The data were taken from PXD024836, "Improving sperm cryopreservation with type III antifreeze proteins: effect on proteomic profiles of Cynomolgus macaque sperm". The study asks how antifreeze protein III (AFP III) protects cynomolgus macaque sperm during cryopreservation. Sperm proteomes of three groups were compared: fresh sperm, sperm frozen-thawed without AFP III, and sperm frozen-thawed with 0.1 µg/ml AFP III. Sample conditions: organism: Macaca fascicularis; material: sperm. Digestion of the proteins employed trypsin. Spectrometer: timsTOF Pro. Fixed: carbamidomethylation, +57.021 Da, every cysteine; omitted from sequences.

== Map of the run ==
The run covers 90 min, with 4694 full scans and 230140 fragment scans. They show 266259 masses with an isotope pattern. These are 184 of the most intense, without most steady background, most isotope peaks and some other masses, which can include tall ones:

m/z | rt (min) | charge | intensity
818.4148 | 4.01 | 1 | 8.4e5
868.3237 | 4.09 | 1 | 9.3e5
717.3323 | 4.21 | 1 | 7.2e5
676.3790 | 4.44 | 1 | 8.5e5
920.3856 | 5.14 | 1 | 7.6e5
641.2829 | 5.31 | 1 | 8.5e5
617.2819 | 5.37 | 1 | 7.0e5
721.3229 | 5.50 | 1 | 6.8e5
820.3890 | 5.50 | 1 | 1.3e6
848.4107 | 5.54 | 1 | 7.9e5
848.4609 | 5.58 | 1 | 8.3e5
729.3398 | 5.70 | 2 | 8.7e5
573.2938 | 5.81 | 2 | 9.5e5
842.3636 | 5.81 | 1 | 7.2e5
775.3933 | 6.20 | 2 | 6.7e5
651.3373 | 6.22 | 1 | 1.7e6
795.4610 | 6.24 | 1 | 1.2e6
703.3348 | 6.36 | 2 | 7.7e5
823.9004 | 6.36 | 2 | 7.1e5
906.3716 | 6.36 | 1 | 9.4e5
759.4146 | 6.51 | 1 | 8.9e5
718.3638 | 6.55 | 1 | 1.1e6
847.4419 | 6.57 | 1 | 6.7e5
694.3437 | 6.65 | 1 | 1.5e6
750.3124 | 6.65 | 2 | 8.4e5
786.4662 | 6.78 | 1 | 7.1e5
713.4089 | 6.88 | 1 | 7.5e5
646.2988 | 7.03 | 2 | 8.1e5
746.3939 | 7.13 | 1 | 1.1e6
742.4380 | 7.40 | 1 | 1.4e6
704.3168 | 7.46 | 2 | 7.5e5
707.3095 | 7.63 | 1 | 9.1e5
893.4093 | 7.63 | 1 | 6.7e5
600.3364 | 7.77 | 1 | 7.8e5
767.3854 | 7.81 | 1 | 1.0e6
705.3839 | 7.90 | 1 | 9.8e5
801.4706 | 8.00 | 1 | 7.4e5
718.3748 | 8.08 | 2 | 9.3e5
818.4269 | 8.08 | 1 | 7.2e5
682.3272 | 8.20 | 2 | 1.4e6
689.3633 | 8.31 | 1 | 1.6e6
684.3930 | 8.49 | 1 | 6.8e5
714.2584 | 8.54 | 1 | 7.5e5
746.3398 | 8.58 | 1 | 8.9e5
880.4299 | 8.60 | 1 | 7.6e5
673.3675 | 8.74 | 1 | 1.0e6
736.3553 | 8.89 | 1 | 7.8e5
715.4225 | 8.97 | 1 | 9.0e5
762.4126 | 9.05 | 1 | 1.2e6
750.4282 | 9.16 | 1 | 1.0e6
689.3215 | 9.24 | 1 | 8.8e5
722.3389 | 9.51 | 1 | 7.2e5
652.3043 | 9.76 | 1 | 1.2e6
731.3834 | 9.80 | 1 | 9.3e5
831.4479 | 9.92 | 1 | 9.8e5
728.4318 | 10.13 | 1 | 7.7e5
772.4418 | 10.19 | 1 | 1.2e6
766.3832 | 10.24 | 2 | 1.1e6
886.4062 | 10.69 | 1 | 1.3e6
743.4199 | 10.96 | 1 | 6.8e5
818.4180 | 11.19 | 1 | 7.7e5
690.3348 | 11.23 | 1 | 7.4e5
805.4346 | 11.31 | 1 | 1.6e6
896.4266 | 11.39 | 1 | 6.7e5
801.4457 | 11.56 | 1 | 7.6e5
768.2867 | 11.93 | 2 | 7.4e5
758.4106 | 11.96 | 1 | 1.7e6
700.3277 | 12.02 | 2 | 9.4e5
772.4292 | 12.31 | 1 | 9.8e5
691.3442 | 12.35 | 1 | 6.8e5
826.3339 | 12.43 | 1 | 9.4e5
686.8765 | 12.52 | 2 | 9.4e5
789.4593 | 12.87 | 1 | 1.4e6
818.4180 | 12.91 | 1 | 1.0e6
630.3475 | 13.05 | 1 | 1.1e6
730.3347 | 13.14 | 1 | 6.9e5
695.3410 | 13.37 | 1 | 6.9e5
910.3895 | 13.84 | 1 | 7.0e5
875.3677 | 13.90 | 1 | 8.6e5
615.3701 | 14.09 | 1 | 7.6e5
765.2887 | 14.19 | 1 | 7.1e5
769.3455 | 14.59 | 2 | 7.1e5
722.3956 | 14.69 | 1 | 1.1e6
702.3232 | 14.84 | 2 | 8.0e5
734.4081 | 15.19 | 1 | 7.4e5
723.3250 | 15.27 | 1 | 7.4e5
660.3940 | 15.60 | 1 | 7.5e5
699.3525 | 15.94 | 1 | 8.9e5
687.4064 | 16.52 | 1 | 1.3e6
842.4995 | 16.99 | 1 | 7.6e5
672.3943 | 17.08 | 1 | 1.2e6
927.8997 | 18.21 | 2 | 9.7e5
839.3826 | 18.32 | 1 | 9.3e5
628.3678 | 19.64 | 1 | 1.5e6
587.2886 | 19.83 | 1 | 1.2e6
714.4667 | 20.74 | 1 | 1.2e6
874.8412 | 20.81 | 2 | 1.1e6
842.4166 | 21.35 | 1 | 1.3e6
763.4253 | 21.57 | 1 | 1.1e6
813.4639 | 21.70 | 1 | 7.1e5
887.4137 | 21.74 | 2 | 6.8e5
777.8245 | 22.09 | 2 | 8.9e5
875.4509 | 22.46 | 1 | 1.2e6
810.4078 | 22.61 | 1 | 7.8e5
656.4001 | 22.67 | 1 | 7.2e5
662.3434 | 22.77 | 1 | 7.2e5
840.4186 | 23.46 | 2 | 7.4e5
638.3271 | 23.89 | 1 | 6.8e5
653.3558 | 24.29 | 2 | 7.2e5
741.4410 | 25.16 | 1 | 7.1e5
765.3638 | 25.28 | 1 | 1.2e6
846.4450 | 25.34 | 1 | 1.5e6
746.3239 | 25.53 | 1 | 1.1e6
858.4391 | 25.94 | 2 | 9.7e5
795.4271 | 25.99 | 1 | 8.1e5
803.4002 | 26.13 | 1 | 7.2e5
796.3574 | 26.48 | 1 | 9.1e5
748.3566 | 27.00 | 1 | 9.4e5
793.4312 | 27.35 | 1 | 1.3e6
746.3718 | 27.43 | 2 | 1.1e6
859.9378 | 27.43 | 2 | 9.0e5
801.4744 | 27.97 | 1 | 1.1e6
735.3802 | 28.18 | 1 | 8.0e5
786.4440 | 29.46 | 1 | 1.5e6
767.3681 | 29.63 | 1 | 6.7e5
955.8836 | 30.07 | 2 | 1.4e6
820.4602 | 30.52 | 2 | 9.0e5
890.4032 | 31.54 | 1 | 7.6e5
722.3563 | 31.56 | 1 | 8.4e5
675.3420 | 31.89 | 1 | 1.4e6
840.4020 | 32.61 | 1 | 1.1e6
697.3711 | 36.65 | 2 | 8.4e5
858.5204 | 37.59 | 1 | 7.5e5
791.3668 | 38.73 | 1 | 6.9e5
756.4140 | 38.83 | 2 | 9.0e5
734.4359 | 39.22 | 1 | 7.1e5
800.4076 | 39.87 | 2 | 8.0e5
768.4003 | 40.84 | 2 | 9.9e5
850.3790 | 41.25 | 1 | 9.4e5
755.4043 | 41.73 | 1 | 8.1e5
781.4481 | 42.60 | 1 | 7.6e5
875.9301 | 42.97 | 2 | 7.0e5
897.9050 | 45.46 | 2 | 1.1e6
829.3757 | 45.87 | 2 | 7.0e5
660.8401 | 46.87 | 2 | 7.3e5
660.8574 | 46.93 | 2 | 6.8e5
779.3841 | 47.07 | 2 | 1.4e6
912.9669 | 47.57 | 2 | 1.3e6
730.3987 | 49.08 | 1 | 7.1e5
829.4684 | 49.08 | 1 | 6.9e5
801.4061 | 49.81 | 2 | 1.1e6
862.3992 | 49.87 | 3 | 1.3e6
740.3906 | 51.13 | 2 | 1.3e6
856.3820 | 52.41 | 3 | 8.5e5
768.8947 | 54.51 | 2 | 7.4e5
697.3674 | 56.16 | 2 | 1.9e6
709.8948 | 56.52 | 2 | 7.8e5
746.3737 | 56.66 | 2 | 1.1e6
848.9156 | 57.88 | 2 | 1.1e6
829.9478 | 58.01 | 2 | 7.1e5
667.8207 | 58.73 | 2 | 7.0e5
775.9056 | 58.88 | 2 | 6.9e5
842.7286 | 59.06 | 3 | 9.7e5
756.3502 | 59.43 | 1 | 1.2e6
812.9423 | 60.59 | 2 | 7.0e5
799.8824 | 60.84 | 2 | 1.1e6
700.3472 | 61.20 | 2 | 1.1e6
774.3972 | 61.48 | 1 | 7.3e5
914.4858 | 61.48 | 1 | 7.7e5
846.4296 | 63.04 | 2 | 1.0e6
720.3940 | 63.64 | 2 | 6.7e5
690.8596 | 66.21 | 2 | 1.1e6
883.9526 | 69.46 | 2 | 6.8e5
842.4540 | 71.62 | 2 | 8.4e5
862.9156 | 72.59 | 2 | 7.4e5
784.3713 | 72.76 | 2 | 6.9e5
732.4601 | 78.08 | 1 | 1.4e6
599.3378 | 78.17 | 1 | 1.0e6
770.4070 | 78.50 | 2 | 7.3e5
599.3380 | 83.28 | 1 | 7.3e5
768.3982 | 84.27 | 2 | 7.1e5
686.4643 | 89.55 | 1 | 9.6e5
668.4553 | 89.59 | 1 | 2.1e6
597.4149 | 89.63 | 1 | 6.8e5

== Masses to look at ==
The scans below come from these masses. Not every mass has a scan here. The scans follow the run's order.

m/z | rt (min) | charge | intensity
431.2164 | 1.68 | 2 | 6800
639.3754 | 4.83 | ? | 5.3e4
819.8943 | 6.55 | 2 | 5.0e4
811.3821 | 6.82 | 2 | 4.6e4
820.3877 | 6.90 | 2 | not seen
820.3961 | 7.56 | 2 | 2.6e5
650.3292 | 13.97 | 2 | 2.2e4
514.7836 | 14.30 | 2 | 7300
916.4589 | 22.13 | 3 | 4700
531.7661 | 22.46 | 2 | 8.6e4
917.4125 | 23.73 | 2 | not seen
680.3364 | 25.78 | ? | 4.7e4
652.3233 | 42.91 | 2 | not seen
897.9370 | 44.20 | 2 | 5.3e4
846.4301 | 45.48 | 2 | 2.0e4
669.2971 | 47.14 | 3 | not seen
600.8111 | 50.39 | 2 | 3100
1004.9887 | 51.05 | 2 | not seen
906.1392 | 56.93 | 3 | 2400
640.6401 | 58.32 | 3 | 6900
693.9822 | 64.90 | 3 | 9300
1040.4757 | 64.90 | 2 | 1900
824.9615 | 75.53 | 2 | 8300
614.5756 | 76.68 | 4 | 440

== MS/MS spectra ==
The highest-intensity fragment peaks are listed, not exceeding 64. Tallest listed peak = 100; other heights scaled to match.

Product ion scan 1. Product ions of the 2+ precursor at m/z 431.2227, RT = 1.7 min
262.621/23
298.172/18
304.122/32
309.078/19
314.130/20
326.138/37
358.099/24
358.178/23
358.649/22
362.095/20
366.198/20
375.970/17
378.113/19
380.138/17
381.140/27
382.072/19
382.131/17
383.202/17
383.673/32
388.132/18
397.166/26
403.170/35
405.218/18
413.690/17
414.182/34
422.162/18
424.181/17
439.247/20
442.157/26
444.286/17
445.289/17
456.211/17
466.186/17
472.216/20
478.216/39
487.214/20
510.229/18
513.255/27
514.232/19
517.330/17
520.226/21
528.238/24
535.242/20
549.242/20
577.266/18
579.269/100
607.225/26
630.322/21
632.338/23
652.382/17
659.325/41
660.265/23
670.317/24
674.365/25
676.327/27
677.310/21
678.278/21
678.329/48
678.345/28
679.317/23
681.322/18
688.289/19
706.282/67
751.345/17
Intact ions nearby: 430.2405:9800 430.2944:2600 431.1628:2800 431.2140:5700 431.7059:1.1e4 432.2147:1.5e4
What each peak is: none
Potential peptides: no peptide assigned

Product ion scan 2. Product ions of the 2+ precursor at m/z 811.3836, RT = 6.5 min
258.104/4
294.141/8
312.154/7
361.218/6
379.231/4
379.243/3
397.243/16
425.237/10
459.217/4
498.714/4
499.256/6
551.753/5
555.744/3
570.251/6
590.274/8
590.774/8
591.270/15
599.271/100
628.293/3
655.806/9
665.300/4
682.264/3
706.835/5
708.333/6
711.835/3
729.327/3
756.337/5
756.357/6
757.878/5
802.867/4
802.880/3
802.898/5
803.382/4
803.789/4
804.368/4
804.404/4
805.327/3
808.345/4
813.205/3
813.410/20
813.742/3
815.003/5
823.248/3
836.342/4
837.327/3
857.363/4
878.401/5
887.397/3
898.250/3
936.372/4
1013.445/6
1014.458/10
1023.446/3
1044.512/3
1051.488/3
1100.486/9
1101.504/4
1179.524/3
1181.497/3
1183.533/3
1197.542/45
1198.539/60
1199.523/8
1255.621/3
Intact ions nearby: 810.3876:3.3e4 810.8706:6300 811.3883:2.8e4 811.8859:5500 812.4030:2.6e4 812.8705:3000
What each peak is: 499.256 -> y4; 628.293 -> y5; 756.357 -> y6; 1013.445 -> y8; 1100.486 -> y9; 1197.542 -> y10; 599.271 -> y10^2; 655.806 -> y11^2; 312.154 -> b3; 425.237 -> b4; 498.714 -> y8-NH3^2; 1179.524 -> y10-H2O; 590.274 -> y10-H2O^2; 590.774 -> y10-NH3^2; 294.141 -> b3-H2O; 665.300 -> b12-H2O^2; 729.327 -> b13-H2O^2; 397.243 -> a4; 802.880 -> prec-NH3^2; 258.104 -> int(QE); 803.382 -> prec-NH3^2 M+1; 1198.539 -> y10 M+1
Potential peptides:
1. (pyro)-QVTIPSQEQEHSQK (prob. 0.99)

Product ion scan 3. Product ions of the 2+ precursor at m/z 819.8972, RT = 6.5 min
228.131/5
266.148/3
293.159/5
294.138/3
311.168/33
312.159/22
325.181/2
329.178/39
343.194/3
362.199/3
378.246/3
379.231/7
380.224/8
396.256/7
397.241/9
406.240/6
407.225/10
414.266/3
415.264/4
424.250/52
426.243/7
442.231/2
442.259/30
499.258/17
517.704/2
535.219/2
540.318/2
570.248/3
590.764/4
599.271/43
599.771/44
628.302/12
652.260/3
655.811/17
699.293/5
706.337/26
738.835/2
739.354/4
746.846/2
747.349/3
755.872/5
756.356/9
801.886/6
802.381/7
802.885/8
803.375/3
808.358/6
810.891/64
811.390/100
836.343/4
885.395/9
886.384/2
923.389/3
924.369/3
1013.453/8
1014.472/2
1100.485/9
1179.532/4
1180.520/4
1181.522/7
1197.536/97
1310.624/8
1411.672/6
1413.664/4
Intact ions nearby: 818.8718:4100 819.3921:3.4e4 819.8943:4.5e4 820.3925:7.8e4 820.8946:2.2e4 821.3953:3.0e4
Compared with scan 2, the neutral mass is about 17.03 Da heavier. Recurring here: scan 2's y4, y5, y6, y8, y9, y10, y10^2 and y11^2. Moved by the same mass: scan 2's b3 to 329.178, b4 to 442.259.
What each peak is: 362.199 -> y3; 499.258 -> y4; 628.302 -> y5; 756.356 -> y6; 885.395 -> y7; 1013.453 -> y8; 1100.485 -> y9; 1197.536 -> y10; 599.271 -> y10^2; 1310.624 -> y11; 655.811 -> y11^2; 1411.672 -> y12; 706.337 -> y12^2; 755.872 -> y13^2; 228.131 -> b2; 329.178 -> b3; 442.259 -> b4; 746.846 -> b13^2; 1179.532 -> y10-H2O; 1180.520 -> y10-NH3; 590.764 -> y10-NH3^2; 747.349 -> y13-NH3^2; 311.168 -> b3-H2O; 424.250 -> b4-H2O; 414.266 -> a4; 810.891 -> prec-H2O^2; 811.390 -> prec-NH3^2; 570.248 -> int(PSQEQ); 599.771 -> y10^2 M+1
Potential peptides:
1. QVTIPSQEQEHSQK (prob. 0.99)

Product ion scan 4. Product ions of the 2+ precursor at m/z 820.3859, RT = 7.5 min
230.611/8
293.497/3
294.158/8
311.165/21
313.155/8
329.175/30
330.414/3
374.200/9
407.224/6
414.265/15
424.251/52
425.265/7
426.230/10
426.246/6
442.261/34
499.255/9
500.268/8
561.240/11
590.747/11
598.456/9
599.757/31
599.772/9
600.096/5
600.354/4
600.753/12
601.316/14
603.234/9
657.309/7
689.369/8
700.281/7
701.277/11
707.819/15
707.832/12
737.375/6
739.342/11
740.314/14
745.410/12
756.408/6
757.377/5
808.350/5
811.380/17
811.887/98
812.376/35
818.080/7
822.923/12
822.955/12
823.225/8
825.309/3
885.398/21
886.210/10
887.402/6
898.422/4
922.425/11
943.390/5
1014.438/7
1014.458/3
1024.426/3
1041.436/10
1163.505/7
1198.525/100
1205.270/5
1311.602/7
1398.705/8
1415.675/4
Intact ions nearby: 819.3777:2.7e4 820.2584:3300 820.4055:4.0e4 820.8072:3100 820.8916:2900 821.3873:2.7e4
Against scan 3, the neutral mass is about 0.98 Da heavier. The peaks in common include scan 3's b3, b4, y4 and y7. Moved by the same mass, divided by the ion's charge: scan 3's y8 to 1014.438, y10 to 1198.525, y10^2 to 599.772, y11 to 1311.602.
What each peak is: 499.255 -> y4; 885.398 -> y7; 1014.438 -> y8; 1198.525 -> y10; 599.772 -> y10^2; 1311.602 -> y11; 329.175 -> b3; 442.261 -> b4; 739.342 -> y6-NH3; 311.165 -> b3-H2O; 424.251 -> b4-H2O; 737.375 -> b7-H2O; 414.265 -> a4; 811.380 -> prec-H2O^2; 811.887 -> prec-NH3^2
Potential peptides:
1. QVTIPSQ(deam)EQEHSQK (prob. 0.75)
2. another sequence or form (prob. 0.25)

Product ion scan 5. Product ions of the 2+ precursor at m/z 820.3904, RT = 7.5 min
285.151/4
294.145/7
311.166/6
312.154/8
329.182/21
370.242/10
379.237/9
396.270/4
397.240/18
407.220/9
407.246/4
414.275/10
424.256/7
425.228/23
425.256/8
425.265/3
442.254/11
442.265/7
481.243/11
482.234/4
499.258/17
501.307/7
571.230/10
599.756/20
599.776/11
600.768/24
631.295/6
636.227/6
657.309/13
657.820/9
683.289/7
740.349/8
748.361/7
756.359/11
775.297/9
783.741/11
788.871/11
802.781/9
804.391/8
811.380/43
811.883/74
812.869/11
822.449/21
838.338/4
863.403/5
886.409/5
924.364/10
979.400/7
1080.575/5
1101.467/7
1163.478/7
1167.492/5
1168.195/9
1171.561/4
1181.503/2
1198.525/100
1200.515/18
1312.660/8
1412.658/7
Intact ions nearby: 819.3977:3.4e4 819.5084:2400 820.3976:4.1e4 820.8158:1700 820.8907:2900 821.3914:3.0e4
Compared with scan 3, the neutral mass is about 0.99 Da heavier. Shared peaks include scan 3's b3, b4, y4 and y6. Moved by the same mass, divided by the ion's charge: scan 3's y9 to 1101.467, y10 to 1198.525, y10^2 to 599.776, y12 to 1412.658.
What each peak is: 499.258 -> y4; 756.359 -> y6; 1101.467 -> y9; 1198.525 -> y10; 599.776 -> y10^2; 1412.658 -> y12; 329.182 -> b3; 442.265 -> b4; 481.243 -> y4-H2O; 482.234 -> y4-NH3; 1181.503 -> y10-NH3; 311.166 -> b3-H2O; 312.154 -> b3-NH3; 424.256 -> b4-H2O; 631.295 -> b11-NH3^2; 811.380 -> prec-H2O^2; 811.883 -> prec-NH3^2; 571.230 -> int(PSQ(deam)EQ)
Potential peptides:
1. QVTIPSQ(deam)EQEHSQK (prob. 0.75)
2. QVTIPSQEQ(deam)EHSQK (prob. 0.10)
3. another sequence or form (prob. 0.15)

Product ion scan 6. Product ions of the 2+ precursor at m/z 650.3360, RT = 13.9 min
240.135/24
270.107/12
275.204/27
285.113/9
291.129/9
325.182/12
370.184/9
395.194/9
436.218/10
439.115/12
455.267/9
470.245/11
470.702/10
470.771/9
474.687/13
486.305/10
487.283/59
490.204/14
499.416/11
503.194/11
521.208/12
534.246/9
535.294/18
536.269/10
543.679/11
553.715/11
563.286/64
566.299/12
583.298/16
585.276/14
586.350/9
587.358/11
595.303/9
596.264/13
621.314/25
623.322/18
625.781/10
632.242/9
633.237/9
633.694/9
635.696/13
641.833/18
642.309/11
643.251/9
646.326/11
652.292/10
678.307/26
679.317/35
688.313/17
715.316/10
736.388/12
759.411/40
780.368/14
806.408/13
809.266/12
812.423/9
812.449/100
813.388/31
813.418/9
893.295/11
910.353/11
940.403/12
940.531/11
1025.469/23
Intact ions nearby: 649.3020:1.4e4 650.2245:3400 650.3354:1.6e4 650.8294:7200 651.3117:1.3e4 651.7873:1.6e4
What each peak is: 275.204 -> y2; 487.283 -> y4; 586.350 -> y5; 812.449 -> y7; 940.531 -> y8; 470.771 -> y8^2; 535.294 -> y9^2; 585.276 -> b5; 813.388 -> b7; 1025.469 -> b9; 641.833 -> prec-NH3^2
Potential peptides:
1. TEEKPEVPDKK (prob. 0.99)

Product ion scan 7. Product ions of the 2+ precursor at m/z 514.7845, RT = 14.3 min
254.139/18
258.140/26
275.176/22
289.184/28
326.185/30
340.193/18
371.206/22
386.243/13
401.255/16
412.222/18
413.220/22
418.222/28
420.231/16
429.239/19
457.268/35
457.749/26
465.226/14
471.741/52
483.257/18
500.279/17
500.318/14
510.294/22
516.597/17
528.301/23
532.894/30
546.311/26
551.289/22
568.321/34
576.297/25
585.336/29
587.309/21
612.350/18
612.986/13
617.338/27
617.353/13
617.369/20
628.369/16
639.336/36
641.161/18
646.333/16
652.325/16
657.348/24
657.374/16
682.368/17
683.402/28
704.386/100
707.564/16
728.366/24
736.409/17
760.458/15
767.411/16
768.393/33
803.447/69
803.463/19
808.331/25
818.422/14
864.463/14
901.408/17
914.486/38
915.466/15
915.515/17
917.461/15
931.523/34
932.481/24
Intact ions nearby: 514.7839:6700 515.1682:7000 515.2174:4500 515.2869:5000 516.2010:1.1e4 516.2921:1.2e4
What each peak is: 418.222 -> y4; 617.369 -> y6; 704.386 -> y7; 803.463 -> y8; 931.523 -> y9; 412.222 -> b4; 483.257 -> b5; 258.140 -> y2-H2O; 914.486 -> y9-NH3; 457.268 -> y9-H2O^2; 457.749 -> y9-NH3^2; 736.409 -> b8-NH3; 864.463 -> b9-H2O; 386.243 -> int(VSAK)
Potential peptides:
1. PQVSAKAAEK (prob. 0.99)

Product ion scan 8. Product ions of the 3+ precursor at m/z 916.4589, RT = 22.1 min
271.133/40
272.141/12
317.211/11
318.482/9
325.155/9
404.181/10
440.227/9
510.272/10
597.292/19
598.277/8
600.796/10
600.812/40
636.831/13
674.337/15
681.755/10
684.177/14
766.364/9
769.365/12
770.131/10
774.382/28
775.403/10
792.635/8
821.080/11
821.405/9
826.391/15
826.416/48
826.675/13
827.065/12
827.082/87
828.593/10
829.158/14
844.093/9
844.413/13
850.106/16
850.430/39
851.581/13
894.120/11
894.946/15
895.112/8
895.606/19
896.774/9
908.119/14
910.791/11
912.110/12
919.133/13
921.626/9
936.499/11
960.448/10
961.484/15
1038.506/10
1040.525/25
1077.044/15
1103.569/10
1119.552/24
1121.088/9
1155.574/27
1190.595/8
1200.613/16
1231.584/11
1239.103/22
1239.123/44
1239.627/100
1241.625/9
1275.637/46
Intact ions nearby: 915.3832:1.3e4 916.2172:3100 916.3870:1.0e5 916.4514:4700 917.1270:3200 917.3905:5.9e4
What each peak is: 317.211 -> y3; 961.484 -> y9; 1103.569 -> y11; 1200.613 -> y12; 600.812 -> y12^2; 1040.525 -> y20^2; 1119.552 -> y22^2; 1190.595 -> y24^2; 1239.123 -> y25^2; 826.416 -> y25^3; 271.133 -> b3; 510.272 -> b6; 597.292 -> b7; 674.337 -> b14^2; 774.382 -> b16^2; 1231.584 -> b13-NH3; 910.791 -> prec-NH3^3; 1239.627 -> y25^2 M+1
Potential peptides:
1. AQAPAASAEEPKPVEAPAANSDQTVAVK (prob. 0.90)

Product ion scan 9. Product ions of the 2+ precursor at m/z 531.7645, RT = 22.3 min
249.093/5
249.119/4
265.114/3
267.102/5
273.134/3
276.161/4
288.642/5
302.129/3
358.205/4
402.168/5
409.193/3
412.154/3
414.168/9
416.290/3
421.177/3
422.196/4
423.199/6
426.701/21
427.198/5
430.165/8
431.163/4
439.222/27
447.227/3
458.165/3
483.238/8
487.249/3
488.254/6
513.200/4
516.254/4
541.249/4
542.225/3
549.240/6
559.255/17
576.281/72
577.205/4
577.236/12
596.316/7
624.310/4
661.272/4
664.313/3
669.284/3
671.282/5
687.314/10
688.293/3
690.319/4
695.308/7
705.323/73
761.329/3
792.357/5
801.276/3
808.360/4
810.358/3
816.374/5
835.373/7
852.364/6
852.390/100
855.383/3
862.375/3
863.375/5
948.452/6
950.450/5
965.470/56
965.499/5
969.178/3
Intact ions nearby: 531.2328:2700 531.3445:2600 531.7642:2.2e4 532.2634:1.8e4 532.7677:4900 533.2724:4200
What each peak is: 276.161 -> y2; 439.222 -> y3; 576.281 -> y4; 288.642 -> y4^2; 705.323 -> y5; 852.390 -> y6; 426.701 -> y6^2; 965.470 -> y7; 483.238 -> y7^2; 358.205 -> b3; 487.249 -> b4; 624.310 -> b5; 422.196 -> y3-NH3; 559.255 -> y4-NH3; 687.314 -> y5-H2O; 688.293 -> y5-NH3; 835.373 -> y6-NH3; 948.452 -> y7-NH3; 596.316 -> a5; 265.114 -> int(YT); 412.154 -> int(EHY-H2O); 414.168 -> int(FEH); 430.165 -> int(EHY); 577.236 -> int(FEHY)
Potential peptides:
1. PLFEHYTR (prob. 0.99)

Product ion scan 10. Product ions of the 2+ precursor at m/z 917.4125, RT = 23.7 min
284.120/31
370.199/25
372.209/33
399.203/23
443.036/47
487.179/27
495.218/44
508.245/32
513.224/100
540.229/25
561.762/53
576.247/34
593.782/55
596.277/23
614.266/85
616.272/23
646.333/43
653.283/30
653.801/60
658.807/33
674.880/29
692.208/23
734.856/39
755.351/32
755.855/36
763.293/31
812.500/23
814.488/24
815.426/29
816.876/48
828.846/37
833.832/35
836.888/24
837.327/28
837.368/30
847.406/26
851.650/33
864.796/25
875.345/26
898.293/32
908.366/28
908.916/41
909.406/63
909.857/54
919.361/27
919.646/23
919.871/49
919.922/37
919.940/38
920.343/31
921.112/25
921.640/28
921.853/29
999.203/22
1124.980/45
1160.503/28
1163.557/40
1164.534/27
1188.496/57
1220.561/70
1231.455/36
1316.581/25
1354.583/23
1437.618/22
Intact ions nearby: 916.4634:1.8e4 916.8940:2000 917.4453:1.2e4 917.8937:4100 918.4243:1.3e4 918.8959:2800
What each peak is: 646.333 -> y5; 1163.557 -> y9; 1220.561 -> y10; 816.876 -> y14^2; 513.224 -> b6; 614.266 -> b7; 1188.496 -> b12; 1316.581 -> b13; 372.209 -> y3-NH3; 836.888 -> y15-NH3^2; 495.218 -> b6-H2O; 596.277 -> b7-H2O; 653.283 -> b8-H2O; 1160.503 -> a12; 908.916 -> prec-NH3^2; 284.120 -> int(GPE)
Potential peptides:
1. SGGPVDTGPEYQQELEK (prob. 0.65)
2. another sequence or form (prob. 0.35)

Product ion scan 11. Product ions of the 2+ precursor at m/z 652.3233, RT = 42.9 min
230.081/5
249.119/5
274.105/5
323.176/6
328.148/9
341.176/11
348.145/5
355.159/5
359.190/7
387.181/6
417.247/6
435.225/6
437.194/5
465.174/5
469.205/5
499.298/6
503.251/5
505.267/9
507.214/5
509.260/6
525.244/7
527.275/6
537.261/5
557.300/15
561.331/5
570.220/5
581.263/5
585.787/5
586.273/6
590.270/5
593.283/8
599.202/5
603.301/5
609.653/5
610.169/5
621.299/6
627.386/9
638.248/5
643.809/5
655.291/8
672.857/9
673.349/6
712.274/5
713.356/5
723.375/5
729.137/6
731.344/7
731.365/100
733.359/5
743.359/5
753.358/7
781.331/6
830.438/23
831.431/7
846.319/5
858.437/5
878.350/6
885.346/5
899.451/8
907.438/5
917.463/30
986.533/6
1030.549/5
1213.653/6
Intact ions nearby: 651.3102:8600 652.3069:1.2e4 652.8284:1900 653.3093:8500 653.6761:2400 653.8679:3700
What each peak is: 505.267 -> y4; 731.365 -> y6; 830.438 -> y7; 917.463 -> y8; 1030.549 -> y9; 274.105 -> b3; 387.181 -> b4; 713.356 -> y6-H2O; 899.451 -> y8-H2O; 557.300 -> y10-H2O^2; 359.190 -> a4; 643.809 -> prec-NH3^2; 328.148 -> int(PET)
Potential peptides:
1. DGTISVPETWAK (prob. 0.85)
2. another sequence or form (prob. 0.15)

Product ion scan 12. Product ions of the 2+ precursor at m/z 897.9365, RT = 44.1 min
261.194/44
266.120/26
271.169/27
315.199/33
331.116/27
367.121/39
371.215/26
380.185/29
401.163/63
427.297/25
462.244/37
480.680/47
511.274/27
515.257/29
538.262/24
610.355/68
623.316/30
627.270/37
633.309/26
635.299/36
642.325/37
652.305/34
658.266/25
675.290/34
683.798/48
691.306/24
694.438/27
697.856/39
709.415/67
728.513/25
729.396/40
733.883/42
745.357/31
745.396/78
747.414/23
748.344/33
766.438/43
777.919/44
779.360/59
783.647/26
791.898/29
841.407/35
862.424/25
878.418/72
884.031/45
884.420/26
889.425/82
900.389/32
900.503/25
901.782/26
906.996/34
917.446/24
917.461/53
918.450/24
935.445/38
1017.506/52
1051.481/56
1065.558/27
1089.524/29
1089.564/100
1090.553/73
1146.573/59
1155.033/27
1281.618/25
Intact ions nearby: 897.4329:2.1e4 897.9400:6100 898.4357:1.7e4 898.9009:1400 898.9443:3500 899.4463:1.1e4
What each peak is: 745.396 -> y7; 917.461 -> y9; 1281.618 -> y12; 697.856 -> y13^2; 841.407 -> y16^2; 401.163 -> b4; 779.360 -> b7; 878.418 -> b8; 935.445 -> b9; 917.446 -> b9-H2O; 889.425 -> prec-NH3^2; 918.450 -> b9-H2O M+1
Potential peptides:
1. (ac)-ASEALHQVGDGEEAVLK (prob. 0.90)

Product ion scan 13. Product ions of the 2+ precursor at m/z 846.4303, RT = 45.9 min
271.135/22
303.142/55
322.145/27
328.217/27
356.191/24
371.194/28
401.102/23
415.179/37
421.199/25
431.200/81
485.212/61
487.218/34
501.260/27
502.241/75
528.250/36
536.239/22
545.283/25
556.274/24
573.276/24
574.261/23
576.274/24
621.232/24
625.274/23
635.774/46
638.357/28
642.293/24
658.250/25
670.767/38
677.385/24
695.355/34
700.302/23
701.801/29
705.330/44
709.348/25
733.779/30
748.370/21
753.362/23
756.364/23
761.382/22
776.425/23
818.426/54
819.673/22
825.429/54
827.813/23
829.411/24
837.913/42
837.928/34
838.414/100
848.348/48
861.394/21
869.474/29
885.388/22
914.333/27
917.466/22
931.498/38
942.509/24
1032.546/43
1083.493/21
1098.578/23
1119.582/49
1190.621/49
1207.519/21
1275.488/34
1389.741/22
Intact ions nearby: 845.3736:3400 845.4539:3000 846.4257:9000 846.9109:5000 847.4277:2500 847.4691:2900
What each peak is: 705.330 -> y7; 818.426 -> y8; 931.498 -> y9; 1032.546 -> y10; 1119.582 -> y11; 1190.621 -> y12; 1389.741 -> y14; 695.355 -> y14^2; 303.142 -> b2; 431.200 -> b3; 502.241 -> b4; 573.276 -> b5; 485.212 -> b4-NH3; 642.293 -> b6-H2O; 545.283 -> a5; 837.928 -> prec-NH3^2; 328.217 -> int(TLI)
Potential peptides:
1. K(carb)MQAASTLIDGLSGEK (prob. 0.90)

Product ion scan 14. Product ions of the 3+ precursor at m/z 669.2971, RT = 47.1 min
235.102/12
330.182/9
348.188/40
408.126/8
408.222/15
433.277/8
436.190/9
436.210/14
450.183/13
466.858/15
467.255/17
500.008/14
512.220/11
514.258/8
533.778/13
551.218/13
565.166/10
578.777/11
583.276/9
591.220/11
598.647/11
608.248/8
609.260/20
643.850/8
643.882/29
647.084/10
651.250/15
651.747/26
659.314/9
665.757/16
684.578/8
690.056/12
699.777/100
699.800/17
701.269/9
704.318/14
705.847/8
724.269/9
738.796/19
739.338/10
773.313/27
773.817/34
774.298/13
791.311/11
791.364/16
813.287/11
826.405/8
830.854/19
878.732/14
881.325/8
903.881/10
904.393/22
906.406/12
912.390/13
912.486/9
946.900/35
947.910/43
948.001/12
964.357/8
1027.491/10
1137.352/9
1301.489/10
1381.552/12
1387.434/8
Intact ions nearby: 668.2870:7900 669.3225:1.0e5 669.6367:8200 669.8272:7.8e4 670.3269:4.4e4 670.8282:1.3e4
What each peak is: 436.190 -> y3; 551.218 -> y4; 608.248 -> y5; 1301.489 -> y11; 651.250 -> y11^2; 699.777 -> y12^2; 773.313 -> y13^2; 946.900 -> y16^2; 348.188 -> b3; 591.220 -> y5-NH3; 330.182 -> b3-H2O; 408.222 -> int(FIF); 773.817 -> y13^2 M+1
Potential peptides:
1. ISFIFPN(deam)GDKYDGDCTR (prob. 0.85)
2. another sequence or form (prob. 0.15)

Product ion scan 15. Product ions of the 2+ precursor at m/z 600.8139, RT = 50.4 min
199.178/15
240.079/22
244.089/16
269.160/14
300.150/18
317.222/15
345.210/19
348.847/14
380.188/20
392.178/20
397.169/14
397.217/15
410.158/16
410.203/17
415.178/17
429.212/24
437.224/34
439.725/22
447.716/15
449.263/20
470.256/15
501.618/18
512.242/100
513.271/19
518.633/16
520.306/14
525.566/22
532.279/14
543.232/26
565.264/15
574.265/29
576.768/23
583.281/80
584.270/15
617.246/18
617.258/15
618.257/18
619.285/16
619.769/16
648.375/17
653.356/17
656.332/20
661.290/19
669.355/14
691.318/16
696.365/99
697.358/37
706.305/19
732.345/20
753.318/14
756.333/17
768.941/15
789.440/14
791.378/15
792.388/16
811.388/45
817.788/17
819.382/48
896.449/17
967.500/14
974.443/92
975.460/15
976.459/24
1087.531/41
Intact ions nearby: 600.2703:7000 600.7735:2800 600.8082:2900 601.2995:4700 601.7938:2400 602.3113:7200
What each peak is: 269.160 -> y2; 397.217 -> y3; 512.242 -> y4; 583.281 -> y5; 696.365 -> y6; 811.388 -> y7; 974.443 -> y8; 1087.531 -> y9; 380.188 -> y3-NH3; 565.264 -> y5-H2O; 199.178 -> a2; 392.178 -> int(LYD); 415.178 -> int(DLAD)
Potential peptides:
1. LLYDLADQLH (prob. 0.99)

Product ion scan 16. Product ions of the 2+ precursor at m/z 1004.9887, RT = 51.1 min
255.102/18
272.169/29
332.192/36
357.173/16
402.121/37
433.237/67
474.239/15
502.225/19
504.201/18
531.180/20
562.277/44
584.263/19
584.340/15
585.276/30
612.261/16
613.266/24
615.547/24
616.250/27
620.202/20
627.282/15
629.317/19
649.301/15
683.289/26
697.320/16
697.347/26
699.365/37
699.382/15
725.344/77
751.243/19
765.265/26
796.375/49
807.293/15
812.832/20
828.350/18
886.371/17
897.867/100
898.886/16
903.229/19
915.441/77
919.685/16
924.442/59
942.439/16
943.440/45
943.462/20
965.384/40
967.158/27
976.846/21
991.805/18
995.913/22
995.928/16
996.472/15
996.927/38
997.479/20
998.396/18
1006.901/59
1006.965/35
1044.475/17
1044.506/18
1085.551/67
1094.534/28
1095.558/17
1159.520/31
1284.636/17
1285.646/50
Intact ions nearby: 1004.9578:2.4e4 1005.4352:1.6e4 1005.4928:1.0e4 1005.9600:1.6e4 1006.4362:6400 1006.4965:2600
What each peak is: 272.169 -> y2; 584.340 -> y5; 699.382 -> y6; 915.441 -> y8; 1085.551 -> y10; 1284.636 -> y12; 699.365 -> y13^2; 612.261 -> b5; 725.344 -> b6; 796.375 -> b7; 924.442 -> b8; 1094.534 -> b10; 584.263 -> a5; 697.347 -> a6; 996.472 -> prec-NH3^2; 357.173 -> int(DQL)
Potential peptides:
1. VADYYIAQGLSEDQLAPR (prob. 0.75)
2. another sequence or form (prob. 0.25)

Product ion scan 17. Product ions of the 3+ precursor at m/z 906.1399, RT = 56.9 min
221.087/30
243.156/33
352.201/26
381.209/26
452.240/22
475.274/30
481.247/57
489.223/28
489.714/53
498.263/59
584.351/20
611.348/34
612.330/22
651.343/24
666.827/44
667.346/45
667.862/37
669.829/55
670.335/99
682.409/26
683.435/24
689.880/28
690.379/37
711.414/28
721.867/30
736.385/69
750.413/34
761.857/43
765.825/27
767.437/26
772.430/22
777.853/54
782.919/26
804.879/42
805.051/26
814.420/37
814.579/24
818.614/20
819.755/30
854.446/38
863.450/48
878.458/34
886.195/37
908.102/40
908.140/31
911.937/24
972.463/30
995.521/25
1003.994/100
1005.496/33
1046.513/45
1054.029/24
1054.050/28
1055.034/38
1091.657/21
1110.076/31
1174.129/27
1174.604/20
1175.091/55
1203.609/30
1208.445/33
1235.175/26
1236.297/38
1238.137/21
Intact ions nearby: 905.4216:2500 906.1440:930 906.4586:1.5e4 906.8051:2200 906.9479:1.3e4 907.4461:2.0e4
What each peak is: 475.274 -> y4; 736.385 -> y6; 669.829 -> y11^2; 1003.994 -> y18^2; 1110.076 -> y20^2; 1174.129 -> y21^2; 1238.137 -> y22^2; 863.450 -> y23^3; 498.263 -> b5; 611.348 -> b6; 767.437 -> b8; 1091.657 -> b11; 689.880 -> b14^2; 804.879 -> y14-NH3^2; 352.201 -> b4-H2O; 481.247 -> b5-NH3; 750.413 -> b8-NH3; 690.379 -> b14^2 M+1
Potential peptides:
1. GAIQQIVGKPVGETPDYINFNNITK (prob. 0.90)

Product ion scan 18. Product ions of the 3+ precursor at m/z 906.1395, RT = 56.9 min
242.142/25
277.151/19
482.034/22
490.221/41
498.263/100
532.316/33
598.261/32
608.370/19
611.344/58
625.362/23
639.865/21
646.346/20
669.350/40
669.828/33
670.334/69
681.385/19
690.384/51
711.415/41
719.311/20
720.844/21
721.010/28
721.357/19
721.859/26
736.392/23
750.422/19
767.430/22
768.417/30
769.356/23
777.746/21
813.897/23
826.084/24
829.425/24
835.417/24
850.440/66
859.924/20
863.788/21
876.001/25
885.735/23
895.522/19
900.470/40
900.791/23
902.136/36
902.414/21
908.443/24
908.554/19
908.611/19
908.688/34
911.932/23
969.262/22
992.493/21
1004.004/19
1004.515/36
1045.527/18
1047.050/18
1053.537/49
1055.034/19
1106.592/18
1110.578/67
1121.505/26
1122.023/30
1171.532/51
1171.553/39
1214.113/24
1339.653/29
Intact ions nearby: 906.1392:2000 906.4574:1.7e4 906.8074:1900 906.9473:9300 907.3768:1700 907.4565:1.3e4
The same precursor as scan 17 and at about the same time. Shared peaks include scan 17's b5, b6, b8, y6, y11^2 and y18^2.
What each peak is: 736.392 -> y6; 850.440 -> y7; 669.828 -> y11^2; 1004.004 -> y18^2; 1053.537 -> y19^2; 498.263 -> b5; 611.344 -> b6; 767.430 -> b8; 895.522 -> b9; 900.470 -> prec-NH3^3; 1004.515 -> y18^2 M+1
Potential peptides:
1. GAIQQIVGKPVGETPDYINFNNITK (prob. 0.90)

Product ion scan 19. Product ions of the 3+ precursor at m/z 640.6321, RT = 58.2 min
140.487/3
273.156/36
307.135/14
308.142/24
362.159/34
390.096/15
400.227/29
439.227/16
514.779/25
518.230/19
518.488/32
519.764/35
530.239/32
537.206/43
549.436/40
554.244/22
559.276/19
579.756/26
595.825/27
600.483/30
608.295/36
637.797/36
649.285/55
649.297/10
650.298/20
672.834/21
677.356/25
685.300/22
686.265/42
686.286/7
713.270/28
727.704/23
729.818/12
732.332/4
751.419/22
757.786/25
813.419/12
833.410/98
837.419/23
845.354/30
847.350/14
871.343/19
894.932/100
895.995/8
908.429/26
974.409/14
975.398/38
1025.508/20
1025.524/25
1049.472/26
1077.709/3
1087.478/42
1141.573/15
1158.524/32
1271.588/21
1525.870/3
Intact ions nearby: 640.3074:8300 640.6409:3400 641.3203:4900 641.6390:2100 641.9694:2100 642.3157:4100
What each peak is: 649.297 -> y5; 833.410 -> y7; 672.834 -> y12^2; 837.419 -> y15^2; 894.932 -> y16^2; 974.409 -> b9; 1087.478 -> b10; 1158.524 -> b11; 579.756 -> b11^2; 1271.588 -> b12
Potential peptides:
1. MDLSEHGFGLALLNDCK (prob. 0.80)
2. another sequence or form (prob. 0.20)

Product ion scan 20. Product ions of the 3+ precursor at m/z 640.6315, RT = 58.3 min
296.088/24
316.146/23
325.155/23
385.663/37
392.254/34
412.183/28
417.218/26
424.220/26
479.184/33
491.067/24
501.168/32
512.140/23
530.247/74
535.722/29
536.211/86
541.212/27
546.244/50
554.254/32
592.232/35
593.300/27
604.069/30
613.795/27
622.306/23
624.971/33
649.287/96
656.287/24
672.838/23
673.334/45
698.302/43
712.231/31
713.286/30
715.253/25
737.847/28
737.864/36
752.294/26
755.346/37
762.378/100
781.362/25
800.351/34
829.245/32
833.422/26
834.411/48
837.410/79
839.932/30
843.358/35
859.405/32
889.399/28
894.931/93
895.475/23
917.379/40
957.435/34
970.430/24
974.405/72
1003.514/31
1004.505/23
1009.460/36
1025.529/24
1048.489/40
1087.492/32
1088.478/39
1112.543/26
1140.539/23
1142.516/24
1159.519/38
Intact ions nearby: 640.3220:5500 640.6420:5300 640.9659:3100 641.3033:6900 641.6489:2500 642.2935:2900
What each peak is: 536.211 -> y4; 649.287 -> y5; 325.155 -> y5^2; 762.378 -> y6; 833.422 -> y7; 417.218 -> y7^2; 1003.514 -> y9; 672.838 -> y12^2; 837.410 -> y15^2; 894.931 -> y16^2; 713.286 -> b6; 385.663 -> b7^2; 917.379 -> b8; 974.405 -> b9; 1087.492 -> b10; 316.146 -> y5-H2O^2; 752.294 -> b7-H2O
Potential peptides:
1. MDLSEHGFGLALLNDCK (prob. 0.99)

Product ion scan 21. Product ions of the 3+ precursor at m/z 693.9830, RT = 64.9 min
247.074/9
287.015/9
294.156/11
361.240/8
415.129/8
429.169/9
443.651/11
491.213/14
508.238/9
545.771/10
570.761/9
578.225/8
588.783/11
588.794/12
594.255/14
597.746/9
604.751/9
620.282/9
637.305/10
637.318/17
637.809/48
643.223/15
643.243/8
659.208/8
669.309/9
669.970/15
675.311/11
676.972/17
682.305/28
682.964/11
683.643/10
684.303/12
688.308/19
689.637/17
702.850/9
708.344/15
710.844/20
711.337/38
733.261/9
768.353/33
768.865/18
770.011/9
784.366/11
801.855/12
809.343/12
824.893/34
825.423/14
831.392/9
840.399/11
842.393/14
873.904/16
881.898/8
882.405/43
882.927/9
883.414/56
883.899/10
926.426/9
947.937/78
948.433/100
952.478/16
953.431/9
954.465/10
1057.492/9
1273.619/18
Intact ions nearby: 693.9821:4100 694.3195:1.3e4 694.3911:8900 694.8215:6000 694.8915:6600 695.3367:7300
What each peak is: 361.240 -> y3; 708.344 -> y6; 952.478 -> y8; 588.794 -> y10^2; 1273.619 -> y11; 637.318 -> y11^2; 710.844 -> y12^2; 768.353 -> y13^2; 824.893 -> y14^2; 882.405 -> y15^2; 947.937 -> y16^2; 873.904 -> y15-NH3^2; 415.129 -> b4-NH3; 643.243 -> b6-NH3; 688.308 -> prec-NH3^3; 948.433 -> y16^2 M+1
Potential peptides:
1. GQMDLDFPSHLMSMETLK (prob. 0.99)

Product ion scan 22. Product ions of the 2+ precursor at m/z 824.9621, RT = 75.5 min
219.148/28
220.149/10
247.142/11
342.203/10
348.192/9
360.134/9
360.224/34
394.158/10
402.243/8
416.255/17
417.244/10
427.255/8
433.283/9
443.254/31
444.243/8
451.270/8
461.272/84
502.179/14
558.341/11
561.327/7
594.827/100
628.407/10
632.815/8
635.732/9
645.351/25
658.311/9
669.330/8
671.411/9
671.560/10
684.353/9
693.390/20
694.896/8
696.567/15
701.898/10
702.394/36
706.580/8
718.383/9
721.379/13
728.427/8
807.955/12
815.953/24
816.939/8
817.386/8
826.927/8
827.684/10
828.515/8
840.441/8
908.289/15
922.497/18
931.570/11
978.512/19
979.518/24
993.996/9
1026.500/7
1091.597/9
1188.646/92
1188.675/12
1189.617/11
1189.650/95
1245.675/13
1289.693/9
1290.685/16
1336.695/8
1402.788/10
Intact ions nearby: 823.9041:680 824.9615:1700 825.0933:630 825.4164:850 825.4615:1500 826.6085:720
What each peak is: 721.379 -> y6; 978.512 -> y9; 1091.597 -> y10; 1188.646 -> y11; 594.827 -> y11^2; 1289.693 -> y12; 645.351 -> y12^2; 1402.788 -> y13; 701.898 -> y13^2; 247.142 -> b2; 360.224 -> b3; 461.272 -> b4; 671.411 -> b6; 728.427 -> b7; 443.254 -> b4-H2O; 219.148 -> a2; 815.953 -> prec-H2O^2; 220.149 -> a2 M+1; 1189.650 -> y11 M+1
Potential peptides:
1. FVLTPLGSLSWTTVK (prob. 0.99)

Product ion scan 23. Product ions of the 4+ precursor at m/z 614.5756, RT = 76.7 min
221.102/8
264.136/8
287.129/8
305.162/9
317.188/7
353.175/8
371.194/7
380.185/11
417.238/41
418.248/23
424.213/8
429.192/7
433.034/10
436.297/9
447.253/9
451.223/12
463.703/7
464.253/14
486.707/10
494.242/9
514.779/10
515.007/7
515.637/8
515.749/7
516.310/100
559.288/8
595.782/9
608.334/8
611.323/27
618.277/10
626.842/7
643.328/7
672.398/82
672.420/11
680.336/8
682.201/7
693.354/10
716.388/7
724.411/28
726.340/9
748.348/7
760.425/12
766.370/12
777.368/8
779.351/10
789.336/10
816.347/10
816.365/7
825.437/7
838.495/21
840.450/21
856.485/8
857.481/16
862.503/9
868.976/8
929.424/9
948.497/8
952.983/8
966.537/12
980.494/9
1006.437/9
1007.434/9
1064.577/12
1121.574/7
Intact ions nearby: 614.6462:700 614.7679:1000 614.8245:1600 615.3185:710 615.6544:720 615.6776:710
What each peak is: 417.238 -> y3; 516.310 -> y4; 672.398 -> y6; 857.481 -> y8; 840.450 -> y8-NH3
Potential peptides:
1. LLQYSDALEHLLTTGQGVVLER (prob. 0.60)
2. another sequence or form (prob. 0.40)

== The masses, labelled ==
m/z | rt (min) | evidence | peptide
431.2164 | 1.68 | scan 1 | unlabelled
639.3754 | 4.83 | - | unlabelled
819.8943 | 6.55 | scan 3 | QVTIPSQEQEHSQK
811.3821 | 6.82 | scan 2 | (pyro)-QVTIPSQEQEHSQK
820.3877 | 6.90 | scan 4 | QVTIPSQ(deam)EQEHSQK (uncertain)
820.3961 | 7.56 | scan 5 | QVTIPSQ(deam)EQEHSQK (site uncertain)
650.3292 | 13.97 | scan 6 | TEEKPEVPDKK
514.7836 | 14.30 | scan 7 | PQVSAKAAEK
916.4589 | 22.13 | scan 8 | AQAPAASAEEPKPVEAPAANSDQTVAVK
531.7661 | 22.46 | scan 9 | PLFEHYTR
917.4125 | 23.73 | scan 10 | SGGPVDTGPEYQQELEK (uncertain)
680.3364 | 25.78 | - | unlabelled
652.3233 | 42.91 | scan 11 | DGTISVPETWAK
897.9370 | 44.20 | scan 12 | (ac)-ASEALHQVGDGEEAVLK
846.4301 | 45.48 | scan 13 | K(carb)MQAASTLIDGLSGEK
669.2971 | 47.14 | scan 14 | ISFIFPN(deam)GDKYDGDCTR
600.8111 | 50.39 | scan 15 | LLYDLADQLH
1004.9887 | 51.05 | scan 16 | VADYYIAQGLSEDQLAPR (uncertain)
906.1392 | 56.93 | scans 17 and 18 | GAIQQIVGKPVGETPDYINFNNITK
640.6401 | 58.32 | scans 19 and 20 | MDLSEHGFGLALLNDCK
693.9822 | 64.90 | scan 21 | GQMDLDFPSHLMSMETLK
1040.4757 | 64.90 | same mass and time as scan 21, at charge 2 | GQMDLDFPSHLMSMETLK
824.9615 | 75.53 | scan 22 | FVLTPLGSLSWTTVK
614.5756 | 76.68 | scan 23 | LLQYSDALEHLLTTGQGVVLER (uncertain)